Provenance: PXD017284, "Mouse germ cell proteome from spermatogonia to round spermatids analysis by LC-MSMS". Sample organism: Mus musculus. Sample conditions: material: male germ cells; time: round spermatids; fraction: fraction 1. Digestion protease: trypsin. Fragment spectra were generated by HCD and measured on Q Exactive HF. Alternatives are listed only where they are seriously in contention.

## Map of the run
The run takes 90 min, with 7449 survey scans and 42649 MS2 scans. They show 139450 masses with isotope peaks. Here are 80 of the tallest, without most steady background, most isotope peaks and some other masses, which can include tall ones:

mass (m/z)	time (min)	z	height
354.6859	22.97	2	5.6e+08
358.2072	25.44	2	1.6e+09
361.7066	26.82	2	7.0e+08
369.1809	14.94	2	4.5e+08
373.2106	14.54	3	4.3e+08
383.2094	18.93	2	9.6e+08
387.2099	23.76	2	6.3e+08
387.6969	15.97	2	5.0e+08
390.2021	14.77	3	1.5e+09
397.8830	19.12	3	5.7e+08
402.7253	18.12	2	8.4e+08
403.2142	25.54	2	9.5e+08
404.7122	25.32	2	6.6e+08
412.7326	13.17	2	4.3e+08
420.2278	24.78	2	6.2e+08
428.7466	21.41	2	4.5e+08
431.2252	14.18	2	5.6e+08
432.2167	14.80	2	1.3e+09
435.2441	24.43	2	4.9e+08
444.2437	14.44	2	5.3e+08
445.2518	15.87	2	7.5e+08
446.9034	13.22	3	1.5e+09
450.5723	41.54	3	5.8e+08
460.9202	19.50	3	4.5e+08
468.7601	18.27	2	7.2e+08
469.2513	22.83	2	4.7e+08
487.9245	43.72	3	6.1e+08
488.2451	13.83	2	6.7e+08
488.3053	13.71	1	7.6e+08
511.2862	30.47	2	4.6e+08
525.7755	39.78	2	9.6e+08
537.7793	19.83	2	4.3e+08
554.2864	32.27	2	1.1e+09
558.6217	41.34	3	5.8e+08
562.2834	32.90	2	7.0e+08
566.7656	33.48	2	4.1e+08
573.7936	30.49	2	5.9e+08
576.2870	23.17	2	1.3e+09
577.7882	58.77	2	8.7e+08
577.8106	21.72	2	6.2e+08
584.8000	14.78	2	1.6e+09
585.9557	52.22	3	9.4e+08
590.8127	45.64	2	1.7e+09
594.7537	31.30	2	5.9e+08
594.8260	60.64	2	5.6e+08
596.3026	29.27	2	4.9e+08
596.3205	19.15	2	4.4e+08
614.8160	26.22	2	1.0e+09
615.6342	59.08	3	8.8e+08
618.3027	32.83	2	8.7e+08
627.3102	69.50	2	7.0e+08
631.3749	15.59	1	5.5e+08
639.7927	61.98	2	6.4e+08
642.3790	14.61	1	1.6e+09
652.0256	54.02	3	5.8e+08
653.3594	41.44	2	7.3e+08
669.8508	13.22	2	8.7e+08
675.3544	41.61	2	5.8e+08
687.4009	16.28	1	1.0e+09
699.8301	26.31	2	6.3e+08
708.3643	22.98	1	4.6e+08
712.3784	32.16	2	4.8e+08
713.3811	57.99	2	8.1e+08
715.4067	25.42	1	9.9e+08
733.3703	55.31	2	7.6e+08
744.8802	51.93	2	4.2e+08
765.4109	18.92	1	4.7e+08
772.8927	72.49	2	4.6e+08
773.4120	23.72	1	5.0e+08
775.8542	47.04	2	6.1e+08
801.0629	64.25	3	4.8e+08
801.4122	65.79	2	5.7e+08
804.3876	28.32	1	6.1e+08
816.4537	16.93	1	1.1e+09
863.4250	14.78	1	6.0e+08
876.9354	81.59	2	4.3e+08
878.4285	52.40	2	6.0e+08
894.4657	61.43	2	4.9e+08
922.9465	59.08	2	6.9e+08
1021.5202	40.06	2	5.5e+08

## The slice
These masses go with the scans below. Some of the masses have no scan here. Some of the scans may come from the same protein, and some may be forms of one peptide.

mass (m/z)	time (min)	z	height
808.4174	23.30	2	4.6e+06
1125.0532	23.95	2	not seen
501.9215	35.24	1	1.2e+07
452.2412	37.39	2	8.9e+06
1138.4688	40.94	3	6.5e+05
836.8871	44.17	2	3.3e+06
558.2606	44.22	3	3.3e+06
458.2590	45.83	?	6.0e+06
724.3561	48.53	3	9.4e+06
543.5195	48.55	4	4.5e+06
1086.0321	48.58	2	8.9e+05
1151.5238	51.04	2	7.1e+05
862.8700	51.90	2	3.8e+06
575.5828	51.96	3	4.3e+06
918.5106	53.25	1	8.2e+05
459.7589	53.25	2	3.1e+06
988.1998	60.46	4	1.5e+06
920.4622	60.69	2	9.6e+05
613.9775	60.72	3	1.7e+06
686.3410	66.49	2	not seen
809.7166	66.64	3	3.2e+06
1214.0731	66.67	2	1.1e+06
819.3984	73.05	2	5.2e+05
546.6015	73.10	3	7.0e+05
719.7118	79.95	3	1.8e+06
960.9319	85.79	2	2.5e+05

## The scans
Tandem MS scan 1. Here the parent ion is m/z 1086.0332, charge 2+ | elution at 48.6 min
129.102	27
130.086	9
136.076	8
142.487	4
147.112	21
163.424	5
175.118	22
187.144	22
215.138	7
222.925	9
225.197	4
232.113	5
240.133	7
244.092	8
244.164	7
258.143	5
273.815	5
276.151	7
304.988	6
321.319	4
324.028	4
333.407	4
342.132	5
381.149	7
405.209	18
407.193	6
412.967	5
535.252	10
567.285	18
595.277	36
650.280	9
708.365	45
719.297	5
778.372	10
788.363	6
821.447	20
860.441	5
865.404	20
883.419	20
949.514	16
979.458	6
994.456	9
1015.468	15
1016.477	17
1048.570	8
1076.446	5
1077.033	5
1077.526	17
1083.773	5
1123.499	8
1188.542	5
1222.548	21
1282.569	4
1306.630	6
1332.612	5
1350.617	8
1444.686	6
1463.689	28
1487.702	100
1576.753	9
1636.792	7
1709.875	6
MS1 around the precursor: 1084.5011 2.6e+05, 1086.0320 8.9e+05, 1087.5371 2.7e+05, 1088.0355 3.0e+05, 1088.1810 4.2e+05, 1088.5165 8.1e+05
Matched peaks: {"y1": 147.112, "y2": 276.151, "y3": 407.193, "y4": 535.252, "y5": 650.280, "y6": 778.372, "y7": 865.404, "y8": 994.456, "y9": 1123.499, "y10": 1222.548, "y11": 1350.617, "y12": 1463.689, "b2": 215.138, "b5": 595.277, "b6": 708.365, "b7": 821.447, "b8": 949.514, "b9": 1048.570, "b14": 1636.792, "y1-H2O": 129.102, "y1-NH3": 130.086, "y2-H2O": 258.143, "y11-H2O": 1332.612, "a2": 187.144, "a5": 567.285, "prec-H2O++": 1077.033, "prec-NH3++": 1077.526, "internal-QD": 244.092, "internal-QDH": 381.149}
First choice: TIQDHLLQVEESKDQMEK
Confidence: 99%
Next best: nothing close
From: Nucleoprotein TPR (Tpr, F6ZDS4)

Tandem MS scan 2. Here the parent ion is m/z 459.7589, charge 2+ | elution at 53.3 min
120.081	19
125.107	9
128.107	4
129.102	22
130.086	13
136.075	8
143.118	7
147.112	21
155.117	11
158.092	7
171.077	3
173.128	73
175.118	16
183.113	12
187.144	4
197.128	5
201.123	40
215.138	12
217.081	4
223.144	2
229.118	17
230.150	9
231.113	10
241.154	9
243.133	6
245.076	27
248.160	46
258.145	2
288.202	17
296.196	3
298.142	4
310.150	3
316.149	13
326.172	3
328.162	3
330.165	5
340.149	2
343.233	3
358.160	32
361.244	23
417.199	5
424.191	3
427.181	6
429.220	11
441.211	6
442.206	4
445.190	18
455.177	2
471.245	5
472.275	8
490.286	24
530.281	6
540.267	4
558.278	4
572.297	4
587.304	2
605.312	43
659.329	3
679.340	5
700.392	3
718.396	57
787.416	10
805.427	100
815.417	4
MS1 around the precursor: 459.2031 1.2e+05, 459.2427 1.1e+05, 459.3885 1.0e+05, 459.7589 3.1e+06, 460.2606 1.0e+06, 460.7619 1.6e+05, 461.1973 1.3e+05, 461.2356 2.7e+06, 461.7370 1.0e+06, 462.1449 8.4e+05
Matched peaks: {"y1": 147.112, "y2": 248.160, "y3": 361.244, "y4": 490.286, "y5": 605.312, "y6": 718.396, "y7": 805.427, "b2": 201.123, "b5": 558.278, "y1-H2O": 129.102, "y1-NH3": 130.086, "y2-H2O": 230.150, "y3-H2O": 343.233, "y4-H2O": 472.275, "y5-H2O": 587.304, "y6-H2O": 700.392, "y7-H2O": 787.416, "b2-H2O": 183.113, "b3-H2O": 296.196, "b5-H2O": 540.267, "a2": 173.128, "a5": 530.281, "internal-LT-CO": 187.144, "internal-LT-H2O": 197.128, "internal-LT": 215.138, "internal-DE-CO": 217.081, "internal-LD": 229.118, "internal-EL": 243.133, "internal-DE": 245.076, "internal-SLD": 316.149, "internal-LDE-H2O": 340.149, "internal-LDE": 358.160, "internal-SLDE": 445.190, "internal-LDEL": 471.245}
First choice: LSLDELTK
Confidence: 99%
Next best: nothing close
From: Ubiquitin carboxyl-terminal hydrolase 24 (Usp24, B1AY13)

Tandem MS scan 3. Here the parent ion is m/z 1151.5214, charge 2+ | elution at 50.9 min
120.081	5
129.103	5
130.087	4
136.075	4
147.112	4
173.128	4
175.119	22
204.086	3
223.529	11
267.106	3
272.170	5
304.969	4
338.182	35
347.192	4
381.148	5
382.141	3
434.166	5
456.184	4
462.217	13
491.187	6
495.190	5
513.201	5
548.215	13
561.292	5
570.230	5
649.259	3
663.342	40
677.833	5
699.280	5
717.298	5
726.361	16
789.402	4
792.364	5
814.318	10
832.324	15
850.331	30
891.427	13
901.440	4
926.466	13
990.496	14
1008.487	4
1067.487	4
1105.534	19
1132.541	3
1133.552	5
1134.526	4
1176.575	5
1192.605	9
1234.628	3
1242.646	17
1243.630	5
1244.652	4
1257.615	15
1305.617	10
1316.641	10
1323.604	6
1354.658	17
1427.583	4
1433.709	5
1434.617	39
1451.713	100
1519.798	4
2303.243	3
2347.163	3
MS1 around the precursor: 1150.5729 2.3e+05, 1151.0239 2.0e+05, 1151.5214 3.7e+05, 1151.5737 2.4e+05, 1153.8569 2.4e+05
Matched peaks: {"y1": 147.112, "y3": 347.192, "y4": 462.217, "y5": 561.292, "y7": 789.402, "y8": 926.466, "y11": 1257.615, "y12": 1354.658, "y12++": 677.833, "y13": 1451.713, "y13++": 726.361, "b11": 850.331, "y1-H2O": 129.103, "y1-NH3": 130.087, "y13-H2O": 1433.709, "b7-H2O": 456.184, "b8-H2O": 513.201, "b9-H2O": 570.230, "b10-H2O": 717.298, "b11-H2O": 832.324, "internal-HE": 267.106, "imm(F)": 120.081, "imm(Y)": 136.075}
First choice: GGSTGGGGGFDPPPAYHEVVDAEK at M+1
Confidence: 90%
Next best: nothing close
From: Ubiquitin carboxyl-terminal hydrolase 24 (Usp24, B1AY13)

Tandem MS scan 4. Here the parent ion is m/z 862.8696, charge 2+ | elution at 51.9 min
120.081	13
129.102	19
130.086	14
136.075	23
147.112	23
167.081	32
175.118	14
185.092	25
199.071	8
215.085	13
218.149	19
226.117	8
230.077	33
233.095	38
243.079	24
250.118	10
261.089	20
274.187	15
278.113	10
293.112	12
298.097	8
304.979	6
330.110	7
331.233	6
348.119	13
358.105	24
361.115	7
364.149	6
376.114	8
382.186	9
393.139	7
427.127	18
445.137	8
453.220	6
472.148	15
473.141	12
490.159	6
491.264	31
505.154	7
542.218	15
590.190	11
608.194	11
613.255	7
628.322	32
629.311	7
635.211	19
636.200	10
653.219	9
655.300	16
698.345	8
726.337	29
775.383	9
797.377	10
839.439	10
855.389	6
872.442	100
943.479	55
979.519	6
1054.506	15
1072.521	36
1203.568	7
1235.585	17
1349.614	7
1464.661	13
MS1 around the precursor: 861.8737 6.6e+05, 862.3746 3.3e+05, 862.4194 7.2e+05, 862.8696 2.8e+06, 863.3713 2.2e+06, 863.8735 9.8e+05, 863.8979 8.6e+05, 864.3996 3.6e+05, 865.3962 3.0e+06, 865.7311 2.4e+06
Matched peaks: {"y1": 147.112, "y2": 218.149, "y3": 331.233, "y4": 491.264, "y5": 628.322, "y6": 775.383, "y7": 872.442, "y8": 943.479, "y9": 1072.521, "y10": 1235.585, "y12": 1464.661, "b2": 261.089, "b3": 376.114, "b4": 490.159, "b5": 653.219, "y1-H2O": 129.102, "y1-NH3": 130.086, "y9-H2O": 1054.506, "b2-H2O": 243.079, "b3-H2O": 358.105, "b4-H2O": 472.148, "b5-H2O": 635.211, "b5-NH3": 636.200, "a2": 233.095, "a3": 348.119, "internal-DN": 230.077, "internal-NY-CO": 250.118, "internal-NY": 278.113, "internal-YE": 293.112, "internal-HC(cam)": 298.097, "internal-MDN": 361.115, "internal-YEA": 364.149, "internal-PFH": 382.186, "internal-DNY": 393.139, "internal-APFH": 453.220, "internal-PFHC(cam)": 542.218, "internal-PFHC(cam)L": 655.300, "internal-PFHC(cam)LA": 726.337, "imm(F)": 120.081, "imm(Y)": 136.075}
First choice: EMDNYEAPFHC(cam)LAK
Confidence: 99%
Next best: nothing close
From: Intraflagellar transport protein 27 homolog (Ift27, Q9D0P8)

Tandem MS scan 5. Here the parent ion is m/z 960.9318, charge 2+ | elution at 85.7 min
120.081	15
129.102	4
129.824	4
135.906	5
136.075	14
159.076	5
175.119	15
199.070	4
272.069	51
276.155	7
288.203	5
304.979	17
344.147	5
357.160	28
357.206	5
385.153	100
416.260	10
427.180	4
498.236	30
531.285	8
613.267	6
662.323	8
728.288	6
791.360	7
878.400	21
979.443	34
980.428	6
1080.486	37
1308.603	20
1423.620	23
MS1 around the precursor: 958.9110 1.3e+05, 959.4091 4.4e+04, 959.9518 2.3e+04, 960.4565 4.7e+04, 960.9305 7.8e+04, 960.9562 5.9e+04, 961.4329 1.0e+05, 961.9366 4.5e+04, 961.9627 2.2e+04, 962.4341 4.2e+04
Matched peaks: {"y1": 175.119, "y2": 288.203, "y3": 416.260, "y4": 531.285, "y5": 662.323, "y6": 791.360, "y7": 878.400, "y8": 979.443, "y9": 1080.486, "y11": 1308.603, "y12": 1423.620, "b2": 272.069, "b3": 385.153, "b4": 498.236, "b5": 613.267, "b6": 728.288, "a3": 357.160}
First choice: C(cam)Q(-nh3)LLDDLTTSEMDQLR
Confidence: 75%
Next best: nothing close
From: Ubiquitin carboxyl-terminal hydrolase 24 (Usp24, B1AY13), if the peptide is right

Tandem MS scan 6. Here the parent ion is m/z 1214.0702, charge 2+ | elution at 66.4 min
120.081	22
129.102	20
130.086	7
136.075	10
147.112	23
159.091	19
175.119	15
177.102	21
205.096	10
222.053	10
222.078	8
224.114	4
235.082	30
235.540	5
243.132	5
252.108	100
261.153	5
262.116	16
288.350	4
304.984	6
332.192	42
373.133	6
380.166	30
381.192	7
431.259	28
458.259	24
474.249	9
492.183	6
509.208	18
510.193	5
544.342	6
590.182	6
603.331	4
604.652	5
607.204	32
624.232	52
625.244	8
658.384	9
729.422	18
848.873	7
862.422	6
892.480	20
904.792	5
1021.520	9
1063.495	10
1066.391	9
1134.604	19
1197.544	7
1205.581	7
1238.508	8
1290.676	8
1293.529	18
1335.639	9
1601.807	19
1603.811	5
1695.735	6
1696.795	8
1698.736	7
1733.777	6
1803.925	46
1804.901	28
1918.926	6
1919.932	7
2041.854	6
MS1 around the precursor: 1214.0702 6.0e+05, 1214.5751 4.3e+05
Matched peaks: {"y1": 147.112, "y3": 332.192, "y4": 431.259, "y5": 544.342, "y6": 658.384, "y7": 729.422, "y8": 892.480, "y9": 1021.520, "y10": 1134.604, "y18": 1918.926, "b2": 252.108, "b3": 380.166, "b4": 509.208, "b5": 624.232, "b9": 1066.391, "b12": 1293.529, "y1-H2O": 129.102, "y1-NH3": 130.086, "y15-H2O": 1601.807, "b2-NH3": 235.082, "b4-NH3": 492.183, "b5-NH3": 607.204, "a2": 224.114, "internal-LE": 243.132, "internal-QED": 373.133, "internal-HQED": 510.193, "imm(Y)": 136.075, "y18 isotope": 1919.932}
First choice: NHQEDPSEEAGVLEYANLVGQK
Confidence: 99%
Next best: nothing close
From: Arginyl-tRNA--protein transferase 1 (Ate1, Q9Z2A5)

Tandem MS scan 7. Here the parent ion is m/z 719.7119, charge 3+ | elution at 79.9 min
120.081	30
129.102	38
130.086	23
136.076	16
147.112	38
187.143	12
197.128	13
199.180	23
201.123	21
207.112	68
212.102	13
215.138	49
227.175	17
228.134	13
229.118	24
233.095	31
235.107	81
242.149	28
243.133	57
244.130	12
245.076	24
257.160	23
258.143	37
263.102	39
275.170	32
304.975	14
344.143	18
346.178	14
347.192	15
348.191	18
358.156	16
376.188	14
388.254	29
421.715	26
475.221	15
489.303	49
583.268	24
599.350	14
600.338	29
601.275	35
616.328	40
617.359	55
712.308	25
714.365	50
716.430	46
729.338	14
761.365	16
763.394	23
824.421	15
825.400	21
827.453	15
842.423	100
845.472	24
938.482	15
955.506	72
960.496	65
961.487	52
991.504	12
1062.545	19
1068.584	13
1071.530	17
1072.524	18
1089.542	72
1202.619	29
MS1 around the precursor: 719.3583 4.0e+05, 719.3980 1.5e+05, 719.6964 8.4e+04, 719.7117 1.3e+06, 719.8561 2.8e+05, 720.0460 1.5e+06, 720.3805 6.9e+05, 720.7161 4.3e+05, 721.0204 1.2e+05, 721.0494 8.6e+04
Matched peaks: {"y1": 147.112, "y2": 275.170, "y3": 388.254, "y4": 489.303, "y5": 617.359, "y6": 716.430, "y7": 845.472, "y8": 960.496, "y9": 1089.542, "y10": 1202.619, "b2": 229.118, "b3": 344.143, "b5": 601.275, "b6": 714.365, "b7": 842.423, "b7++": 421.715, "b8": 955.506, "b9": 1068.584, "y1-H2O": 129.102, "y1-NH3": 130.086, "y2-H2O": 257.160, "y2-NH3": 258.143, "y5-H2O": 599.350, "y5-NH3": 600.338, "y7-H2O": 827.453, "y9-H2O": 1071.530, "b5-H2O": 583.268, "b7-H2O": 824.421, "b7-NH3": 825.400, "b8-NH3": 938.482, "a2": 201.123, "internal-TL-CO": 187.143, "internal-TL-H2O": 197.128, "internal-IL-CO": 199.180, "internal-TL": 215.138, "internal-IL": 227.175, "internal-VQ": 228.134, "internal-IQ": 242.149, "internal-EI": 243.133, "internal-DK": 244.130, "internal-ED": 245.076, "y9-H2O isotope": 1072.524}
First choice: LDDKEIQILEDEVQTLQK
Confidence: 99%
Next best: nothing close
From: HAUS augmin-like complex subunit 3 (Haus3, Q8QZX2)

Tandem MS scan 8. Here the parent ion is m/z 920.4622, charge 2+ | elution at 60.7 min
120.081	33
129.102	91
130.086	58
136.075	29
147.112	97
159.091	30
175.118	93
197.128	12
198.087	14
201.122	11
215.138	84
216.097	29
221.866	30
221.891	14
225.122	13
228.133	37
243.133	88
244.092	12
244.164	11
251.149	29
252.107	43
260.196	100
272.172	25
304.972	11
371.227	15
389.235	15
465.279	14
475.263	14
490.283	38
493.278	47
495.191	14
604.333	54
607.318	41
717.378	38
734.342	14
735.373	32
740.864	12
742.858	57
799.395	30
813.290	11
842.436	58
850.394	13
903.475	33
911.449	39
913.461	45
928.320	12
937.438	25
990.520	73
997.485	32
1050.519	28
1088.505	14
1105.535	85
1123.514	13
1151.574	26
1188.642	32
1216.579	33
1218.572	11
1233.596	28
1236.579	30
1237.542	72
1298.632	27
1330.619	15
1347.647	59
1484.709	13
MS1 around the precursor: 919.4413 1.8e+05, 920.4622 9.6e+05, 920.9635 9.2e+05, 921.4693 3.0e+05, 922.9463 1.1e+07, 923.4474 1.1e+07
Matched peaks: {"y1": 147.112, "y2": 260.196, "y3": 389.235, "y4": 490.283, "y5": 604.333, "y8": 990.520, "y9": 1105.535, "y10": 1233.596, "y11": 1347.647, "y12": 1484.709, "y12++": 742.858, "y13++": 799.395, "b2": 243.133, "b4": 493.278, "b5": 607.318, "b6": 735.373, "b7": 850.394, "b8": 937.438, "b9": 1123.514, "b10": 1236.579, "y1-H2O": 129.102, "y1-NH3": 130.086, "y3-H2O": 371.227, "y9-NH3": 1088.505, "y10-NH3": 1216.579, "y11-NH3": 1330.619, "y12-NH3++": 734.342, "b2-H2O": 225.122, "b4-H2O": 475.263, "b6-H2O": 717.378, "b10-H2O": 1218.572, "a2": 215.138, "a4": 465.279, "prec-H2O++": 911.449, "internal-NT-H2O": 198.087, "internal-NT": 216.097, "internal-LN": 228.133, "internal-QN(deam)": 244.092, "internal-LH": 251.149, "internal-HN": 252.107, "internal-HNQN(deam)": 495.191, "imm(W)": 159.091}
First choice: ELLHNQN(deam)SWLNTELK
Confidence: 99%
Next best: nothing close
From: Nucleoprotein TPR (Tpr, F6ZDS4)

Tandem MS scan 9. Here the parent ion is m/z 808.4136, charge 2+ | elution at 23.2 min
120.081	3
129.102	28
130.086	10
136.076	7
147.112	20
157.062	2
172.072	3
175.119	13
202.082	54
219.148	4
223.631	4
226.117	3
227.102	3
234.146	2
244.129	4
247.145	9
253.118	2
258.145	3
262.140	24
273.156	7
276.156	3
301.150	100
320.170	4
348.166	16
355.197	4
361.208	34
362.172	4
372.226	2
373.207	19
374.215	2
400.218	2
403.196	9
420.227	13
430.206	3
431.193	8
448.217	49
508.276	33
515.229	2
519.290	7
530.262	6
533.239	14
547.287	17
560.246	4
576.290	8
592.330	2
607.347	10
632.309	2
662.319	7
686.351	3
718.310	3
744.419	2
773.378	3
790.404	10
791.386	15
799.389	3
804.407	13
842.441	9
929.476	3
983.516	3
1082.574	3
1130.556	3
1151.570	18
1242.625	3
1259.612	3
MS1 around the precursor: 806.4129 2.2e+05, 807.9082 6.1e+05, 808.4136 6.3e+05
Matched peaks: {"y1": 147.112, "y2": 276.156, "y3": 373.207, "y4": 533.239, "y5": 632.309, "y7": 842.441, "y8": 929.476, "y10": 1130.556, "y11": 1259.612, "b6": 686.351, "b7": 773.378, "b9": 983.516, "b10": 1082.574, "b11": 1242.625, "y1-H2O": 129.102, "y1-NH3": 130.086, "y2-H2O": 258.145, "y3-H2O": 355.197, "y4-H2O": 515.229, "prec-NH3++": 799.389}
First choice: KVQENSSPLVC(cam)PEK at M+1
Confidence: 99%
Next best: nothing close
From: tRNA N(3)-cytidine methyltransferase METTL2 (Mettl2, Q8BMK1)

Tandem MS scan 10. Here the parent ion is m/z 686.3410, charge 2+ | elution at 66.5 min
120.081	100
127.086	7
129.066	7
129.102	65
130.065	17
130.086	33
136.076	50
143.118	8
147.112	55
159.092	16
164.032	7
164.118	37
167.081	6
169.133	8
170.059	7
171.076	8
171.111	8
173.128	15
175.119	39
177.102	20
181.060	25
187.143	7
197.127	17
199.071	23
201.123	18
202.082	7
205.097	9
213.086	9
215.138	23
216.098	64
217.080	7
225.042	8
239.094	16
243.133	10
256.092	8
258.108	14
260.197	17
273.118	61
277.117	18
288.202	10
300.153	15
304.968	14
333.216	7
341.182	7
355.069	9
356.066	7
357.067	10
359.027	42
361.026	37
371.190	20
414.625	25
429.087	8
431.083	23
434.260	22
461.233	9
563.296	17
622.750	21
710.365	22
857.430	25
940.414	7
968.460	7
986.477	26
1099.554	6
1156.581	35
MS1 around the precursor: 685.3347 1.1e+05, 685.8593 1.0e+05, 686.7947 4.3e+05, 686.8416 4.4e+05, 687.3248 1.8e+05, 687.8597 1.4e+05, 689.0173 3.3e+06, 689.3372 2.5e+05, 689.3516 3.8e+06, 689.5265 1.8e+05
Matched peaks: {"y1": 147.112, "y3": 333.216, "y4": 434.260, "y5": 563.296, "y6": 710.365, "y7": 857.430, "y8": 986.477, "y9": 1099.554, "y10": 1156.581, "b2": 216.098, "b3": 273.118, "y1-H2O": 129.102, "y1-NH3": 130.086, "y8-H2O": 968.460, "b2-NH3": 199.071, "b3-NH3": 256.092, "internal-GLE": 300.153, "imm(F)": 120.081}
First choice: SQGLEFFETSVK
Confidence: 99%
Next best: nothing close
From: Intraflagellar transport protein 27 homolog (Ift27, Q9D0P8)

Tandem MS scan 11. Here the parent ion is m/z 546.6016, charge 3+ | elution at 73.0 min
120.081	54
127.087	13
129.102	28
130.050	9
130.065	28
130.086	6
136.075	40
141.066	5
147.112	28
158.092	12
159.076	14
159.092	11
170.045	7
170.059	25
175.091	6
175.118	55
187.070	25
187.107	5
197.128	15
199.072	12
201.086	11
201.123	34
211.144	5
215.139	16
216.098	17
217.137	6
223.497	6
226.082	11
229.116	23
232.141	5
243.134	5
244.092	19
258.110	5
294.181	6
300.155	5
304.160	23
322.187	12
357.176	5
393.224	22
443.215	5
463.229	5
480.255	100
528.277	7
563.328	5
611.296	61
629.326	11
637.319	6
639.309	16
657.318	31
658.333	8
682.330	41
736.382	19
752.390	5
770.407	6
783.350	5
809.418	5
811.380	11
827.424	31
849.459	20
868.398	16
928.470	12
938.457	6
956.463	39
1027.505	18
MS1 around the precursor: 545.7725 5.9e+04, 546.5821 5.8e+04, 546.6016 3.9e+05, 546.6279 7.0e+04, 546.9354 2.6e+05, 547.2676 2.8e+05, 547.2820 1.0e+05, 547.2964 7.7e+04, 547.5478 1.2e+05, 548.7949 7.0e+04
Matched peaks: {"y1": 175.118, "y2": 322.187, "y3": 393.224, "y4": 480.255, "y5": 611.296, "y6": 682.330, "y7": 811.380, "y8": 868.398, "b2": 243.134, "b4": 528.277, "b5": 657.318, "b6": 770.407, "b7": 827.424, "b8": 956.463, "b9": 1027.505, "y1-NH3": 158.092, "y4-NH3": 463.229, "b5-H2O": 639.309, "b6-H2O": 752.390, "b7-H2O": 809.418, "b8-H2O": 938.457, "a2": 215.139, "a5": 629.326, "a8": 928.470, "internal-SA-H2O": 141.066, "internal-SA": 159.076, "internal-GE": 187.070, "internal-EA": 201.086, "internal-GEA": 258.110, "internal-ELG": 300.155, "imm(F)": 120.081}
First choice: ELREELGEAMSAFR
Confidence: 99%
Next best: nothing close
From: U8 snoRNA-decapping enzyme (Nudt16, Q6P3D0)

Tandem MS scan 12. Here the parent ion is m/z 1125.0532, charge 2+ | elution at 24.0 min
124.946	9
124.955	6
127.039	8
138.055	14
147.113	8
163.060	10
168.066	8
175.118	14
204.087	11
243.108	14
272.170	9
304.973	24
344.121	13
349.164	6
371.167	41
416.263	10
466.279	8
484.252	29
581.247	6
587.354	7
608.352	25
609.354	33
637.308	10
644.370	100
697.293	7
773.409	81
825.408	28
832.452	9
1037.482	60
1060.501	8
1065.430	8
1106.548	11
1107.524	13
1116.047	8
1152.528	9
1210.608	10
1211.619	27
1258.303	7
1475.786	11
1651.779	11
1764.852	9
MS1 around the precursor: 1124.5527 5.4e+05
Matched peaks: {"y1": 147.113, "y3": 466.279, "y6": 825.408, "y8": 1037.482, "y9": 1152.528, "b2": 243.108, "b3": 371.167, "b4": 484.252, "b10": 1210.608, "b10 isotope": 1211.619}
First choice: NQQLINQQKDPDTEEYRK at M+2
Confidence: 90%
Next best: nothing close
From: Nucleoprotein TPR (Tpr, F6ZDS4)

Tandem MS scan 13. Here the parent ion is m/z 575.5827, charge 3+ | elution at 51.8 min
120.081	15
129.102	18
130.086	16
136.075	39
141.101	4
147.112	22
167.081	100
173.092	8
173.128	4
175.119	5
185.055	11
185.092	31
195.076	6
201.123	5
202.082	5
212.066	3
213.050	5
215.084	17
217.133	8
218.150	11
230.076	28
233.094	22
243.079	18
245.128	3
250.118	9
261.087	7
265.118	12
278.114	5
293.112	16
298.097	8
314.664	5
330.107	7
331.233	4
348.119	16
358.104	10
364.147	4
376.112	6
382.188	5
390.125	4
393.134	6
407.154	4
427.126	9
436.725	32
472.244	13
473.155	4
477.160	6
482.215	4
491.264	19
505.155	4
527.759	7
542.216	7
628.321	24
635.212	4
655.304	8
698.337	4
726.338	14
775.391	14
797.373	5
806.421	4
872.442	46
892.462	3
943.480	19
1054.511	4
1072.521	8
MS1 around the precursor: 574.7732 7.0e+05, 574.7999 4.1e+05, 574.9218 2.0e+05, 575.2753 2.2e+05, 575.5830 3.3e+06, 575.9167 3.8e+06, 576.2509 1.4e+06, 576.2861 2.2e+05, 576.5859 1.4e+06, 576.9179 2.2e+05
Same neutral mass as scan 4, at another charge and at about the same time. The peaks in common include scan 4's y2, y3, y4, y5, y6, y7, y8 and y9.
Matched peaks: {"y1": 147.112, "y2": 218.150, "y3": 331.233, "y4": 491.264, "y5": 628.321, "y5++": 314.664, "y6": 775.391, "y7": 872.442, "y7++": 436.725, "y8": 943.480, "y8++": 472.244, "y9": 1072.521, "b2": 261.087, "b3": 376.112, "y1-H2O": 129.102, "y1-NH3": 130.086, "y2-NH3": 201.123, "y9-H2O": 1054.511, "y9-H2O++": 527.759, "b2-H2O": 243.079, "b3-H2O": 358.104, "b5-H2O": 635.212, "a2": 233.094, "a3": 348.119, "internal-DN-CO": 202.082, "internal-PF-CO": 217.133, "internal-DN": 230.076, "internal-PF": 245.128, "internal-NY-CO": 250.118, "internal-YE-CO": 265.118, "internal-NY": 278.114, "internal-YE": 293.112, "internal-HC(cam)": 298.097, "internal-YEA": 364.147, "internal-PFH": 382.188, "internal-NYE": 407.154, "internal-HC(cam)LA": 482.215, "internal-PFHC(cam)": 542.216, "internal-PFHC(cam)L": 655.304, "internal-PFHC(cam)LA": 726.338, "imm(F)": 120.081, "imm(Y)": 136.075}
First choice: EMDNYEAPFHC(cam)LAK
Confidence: 99%
Next best: nothing close
From: Intraflagellar transport protein 27 homolog (Ift27, Q9D0P8)

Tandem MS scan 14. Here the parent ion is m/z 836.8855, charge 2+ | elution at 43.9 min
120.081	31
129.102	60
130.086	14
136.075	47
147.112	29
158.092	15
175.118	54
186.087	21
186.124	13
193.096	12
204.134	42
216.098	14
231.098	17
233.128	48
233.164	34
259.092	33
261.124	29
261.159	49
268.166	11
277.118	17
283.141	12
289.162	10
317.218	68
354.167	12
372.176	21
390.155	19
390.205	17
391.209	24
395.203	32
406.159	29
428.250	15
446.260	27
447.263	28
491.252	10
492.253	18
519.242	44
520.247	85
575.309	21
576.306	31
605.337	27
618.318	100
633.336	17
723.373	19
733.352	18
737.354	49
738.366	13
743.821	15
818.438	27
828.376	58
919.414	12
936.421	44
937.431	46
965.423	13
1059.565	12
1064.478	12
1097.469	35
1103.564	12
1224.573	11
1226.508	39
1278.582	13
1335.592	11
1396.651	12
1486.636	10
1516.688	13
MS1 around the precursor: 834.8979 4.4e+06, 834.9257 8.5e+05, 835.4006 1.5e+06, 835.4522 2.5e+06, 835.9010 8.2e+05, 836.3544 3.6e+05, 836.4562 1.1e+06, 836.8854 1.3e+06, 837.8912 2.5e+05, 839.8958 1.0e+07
Matched peaks: {"y1": 175.118, "y3": 395.203, "y6": 737.354, "y10": 1224.573, "y12": 1516.688, "b7": 936.421, "b10": 1278.582, "b11": 1335.592, "y1-NH3": 158.092, "b7-NH3": 919.414, "prec-NH3++": 828.376, "imm(Y)": 136.075, "b7 isotope": 937.431}
First choice: RYEMLQDNVEGYR
Confidence: 99%
Next best: nothing close
From: Nucleoprotein TPR (Tpr, F6ZDS4)

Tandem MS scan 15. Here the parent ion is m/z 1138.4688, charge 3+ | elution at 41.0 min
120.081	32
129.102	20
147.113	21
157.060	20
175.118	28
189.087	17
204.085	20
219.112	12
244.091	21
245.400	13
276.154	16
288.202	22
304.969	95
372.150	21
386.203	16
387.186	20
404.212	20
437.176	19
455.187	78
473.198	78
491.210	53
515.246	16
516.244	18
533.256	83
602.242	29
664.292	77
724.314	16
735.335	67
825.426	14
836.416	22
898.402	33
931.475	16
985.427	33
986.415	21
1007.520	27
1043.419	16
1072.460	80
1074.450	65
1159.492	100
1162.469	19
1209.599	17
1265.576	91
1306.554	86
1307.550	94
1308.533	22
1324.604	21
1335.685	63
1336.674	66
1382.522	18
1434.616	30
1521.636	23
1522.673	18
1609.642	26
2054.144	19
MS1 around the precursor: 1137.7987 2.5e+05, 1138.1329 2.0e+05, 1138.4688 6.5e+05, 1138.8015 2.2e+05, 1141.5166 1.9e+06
Matched peaks: {"y1": 147.113, "y2": 276.154, "y3": 404.212, "y4": 533.256, "y5": 664.292, "y6": 735.335, "y7": 898.402, "y8": 985.427, "y9": 1072.460, "y10": 1159.492, "y11": 1306.554, "y13": 1434.616, "y14": 1521.636, "b2": 189.087, "b6": 491.210, "y1-H2O": 129.102, "y3-H2O": 386.203, "y3-NH3": 387.186, "y4-H2O": 515.246, "b5-H2O": 372.150, "b6-H2O": 473.198, "internal-AF": 219.112, "imm(F)": 120.081, "y11 isotope": 1307.550}
First choice: TSGSGTPSGSSADSSTSSSSSSSGAFSSSYAMEQEK at M+3
Confidence: 90%
Next best: nothing close
From: Ubiquitin carboxyl-terminal hydrolase 24 (Usp24, B1AY13)

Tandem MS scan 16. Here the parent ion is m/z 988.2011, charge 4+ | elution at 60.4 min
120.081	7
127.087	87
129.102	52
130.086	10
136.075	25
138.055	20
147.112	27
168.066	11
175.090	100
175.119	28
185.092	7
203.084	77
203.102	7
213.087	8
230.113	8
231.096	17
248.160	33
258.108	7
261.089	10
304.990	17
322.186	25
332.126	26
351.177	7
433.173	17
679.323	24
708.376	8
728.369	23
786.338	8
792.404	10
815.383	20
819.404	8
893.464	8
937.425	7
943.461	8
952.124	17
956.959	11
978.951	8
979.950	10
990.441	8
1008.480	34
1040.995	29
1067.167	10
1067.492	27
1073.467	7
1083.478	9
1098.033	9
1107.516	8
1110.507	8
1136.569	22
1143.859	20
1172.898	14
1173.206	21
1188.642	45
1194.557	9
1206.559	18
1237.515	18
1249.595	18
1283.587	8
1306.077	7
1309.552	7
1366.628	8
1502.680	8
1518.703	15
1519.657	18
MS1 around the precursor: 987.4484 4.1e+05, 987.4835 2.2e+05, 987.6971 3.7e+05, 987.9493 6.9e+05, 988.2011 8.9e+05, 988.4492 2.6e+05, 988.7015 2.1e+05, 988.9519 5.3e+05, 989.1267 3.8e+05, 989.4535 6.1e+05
Matched peaks: {"y1": 147.112, "y2": 248.160, "y6": 679.323, "y7": 792.404, "y9": 1008.480, "y10": 1136.569, "y14++": 819.404, "y18++": 1040.995, "y28+++": 1067.167, "b2": 203.084, "b3": 332.126, "b4": 433.173, "y1-H2O": 129.102, "y1-NH3": 130.086, "b27-NH3++": 1519.657, "a2": 175.090, "y28+++ isotope": 1067.492}
First choice: AMETSTQSSGDHQEQHISVQEMQELKDTLSQSETK at M+2
Confidence: 90%
Next best: nothing close
From: Nucleoprotein TPR (Tpr, F6ZDS4)

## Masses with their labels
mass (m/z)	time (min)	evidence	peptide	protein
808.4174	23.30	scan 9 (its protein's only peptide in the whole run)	KVQENSSPLVC(cam)PEK at M+1	Mettl2 (rests on one peptide)
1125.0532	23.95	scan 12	NQQLINQQKDPDTEEYRK at M+2	Tpr
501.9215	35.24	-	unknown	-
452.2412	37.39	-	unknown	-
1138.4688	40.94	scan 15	TSGSGTPSGSSADSSTSSSSSSSGAFSSSYAMEQEK at M+3	Usp24
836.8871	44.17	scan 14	RYEMLQDNVEGYR	Tpr
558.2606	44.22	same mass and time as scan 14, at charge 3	RYEMLQDNVEGYR	Tpr
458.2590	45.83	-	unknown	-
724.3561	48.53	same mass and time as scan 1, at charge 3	TIQDHLLQVEESKDQMEK	Tpr
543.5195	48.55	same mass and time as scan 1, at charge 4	TIQDHLLQVEESKDQMEK	Tpr
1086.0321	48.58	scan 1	TIQDHLLQVEESKDQMEK	Tpr
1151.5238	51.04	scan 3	GGSTGGGGGFDPPPAYHEVVDAEK at M+1	Usp24
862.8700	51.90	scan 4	EMDNYEAPFHC(cam)LAK	Ift27
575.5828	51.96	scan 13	EMDNYEAPFHC(cam)LAK	Ift27
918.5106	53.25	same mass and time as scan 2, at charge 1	LSLDELTK	Usp24
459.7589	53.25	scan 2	LSLDELTK	Usp24
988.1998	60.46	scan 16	AMETSTQSSGDHQEQHISVQEMQELKDTLSQSETK at M+2	Tpr
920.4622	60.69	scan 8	ELLHNQN(deam)SWLNTELK	Tpr
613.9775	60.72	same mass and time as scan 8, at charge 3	ELLHNQN(deam)SWLNTELK	Tpr
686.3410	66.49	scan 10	SQGLEFFETSVK	Ift27
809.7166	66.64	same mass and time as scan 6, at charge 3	NHQEDPSEEAGVLEYANLVGQK	Ate1
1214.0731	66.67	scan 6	NHQEDPSEEAGVLEYANLVGQK	Ate1
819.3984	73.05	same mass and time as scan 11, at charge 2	ELREELGEAMSAFR	Nudt16
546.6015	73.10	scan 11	ELREELGEAMSAFR	Nudt16
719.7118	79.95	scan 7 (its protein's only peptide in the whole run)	LDDKEIQILEDEVQTLQK	Haus3 (rests on one peptide)
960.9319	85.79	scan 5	C(cam)Q(-nh3)LLDDLTTSEMDQLR (uncertain)	Usp24, if the peptide is right

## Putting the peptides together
- Scans 1, 8, 12, 14 and 16: 5 peptides of Nucleoprotein TPR (Tpr, F6ZDS4). These scans cover residues 262-276, 397-414, 798-810, 1413-1430 and 1529-1563 of its 2431 residues.
- Scans 2, 3 and 15: 3 peptides of Ubiquitin carboxyl-terminal hydrolase 24 (Usp24, B1AY13). These scans cover residues 83-106, 467-474 and 1031-1066 of its 2617 residues. Scan 5 may belong here too.
- Scans 4, 10 and 13: 2 peptides of Intraflagellar transport protein 27 homolog (Ift27, Q9D0P8). These scans cover residues 144-169 of its 186 residues.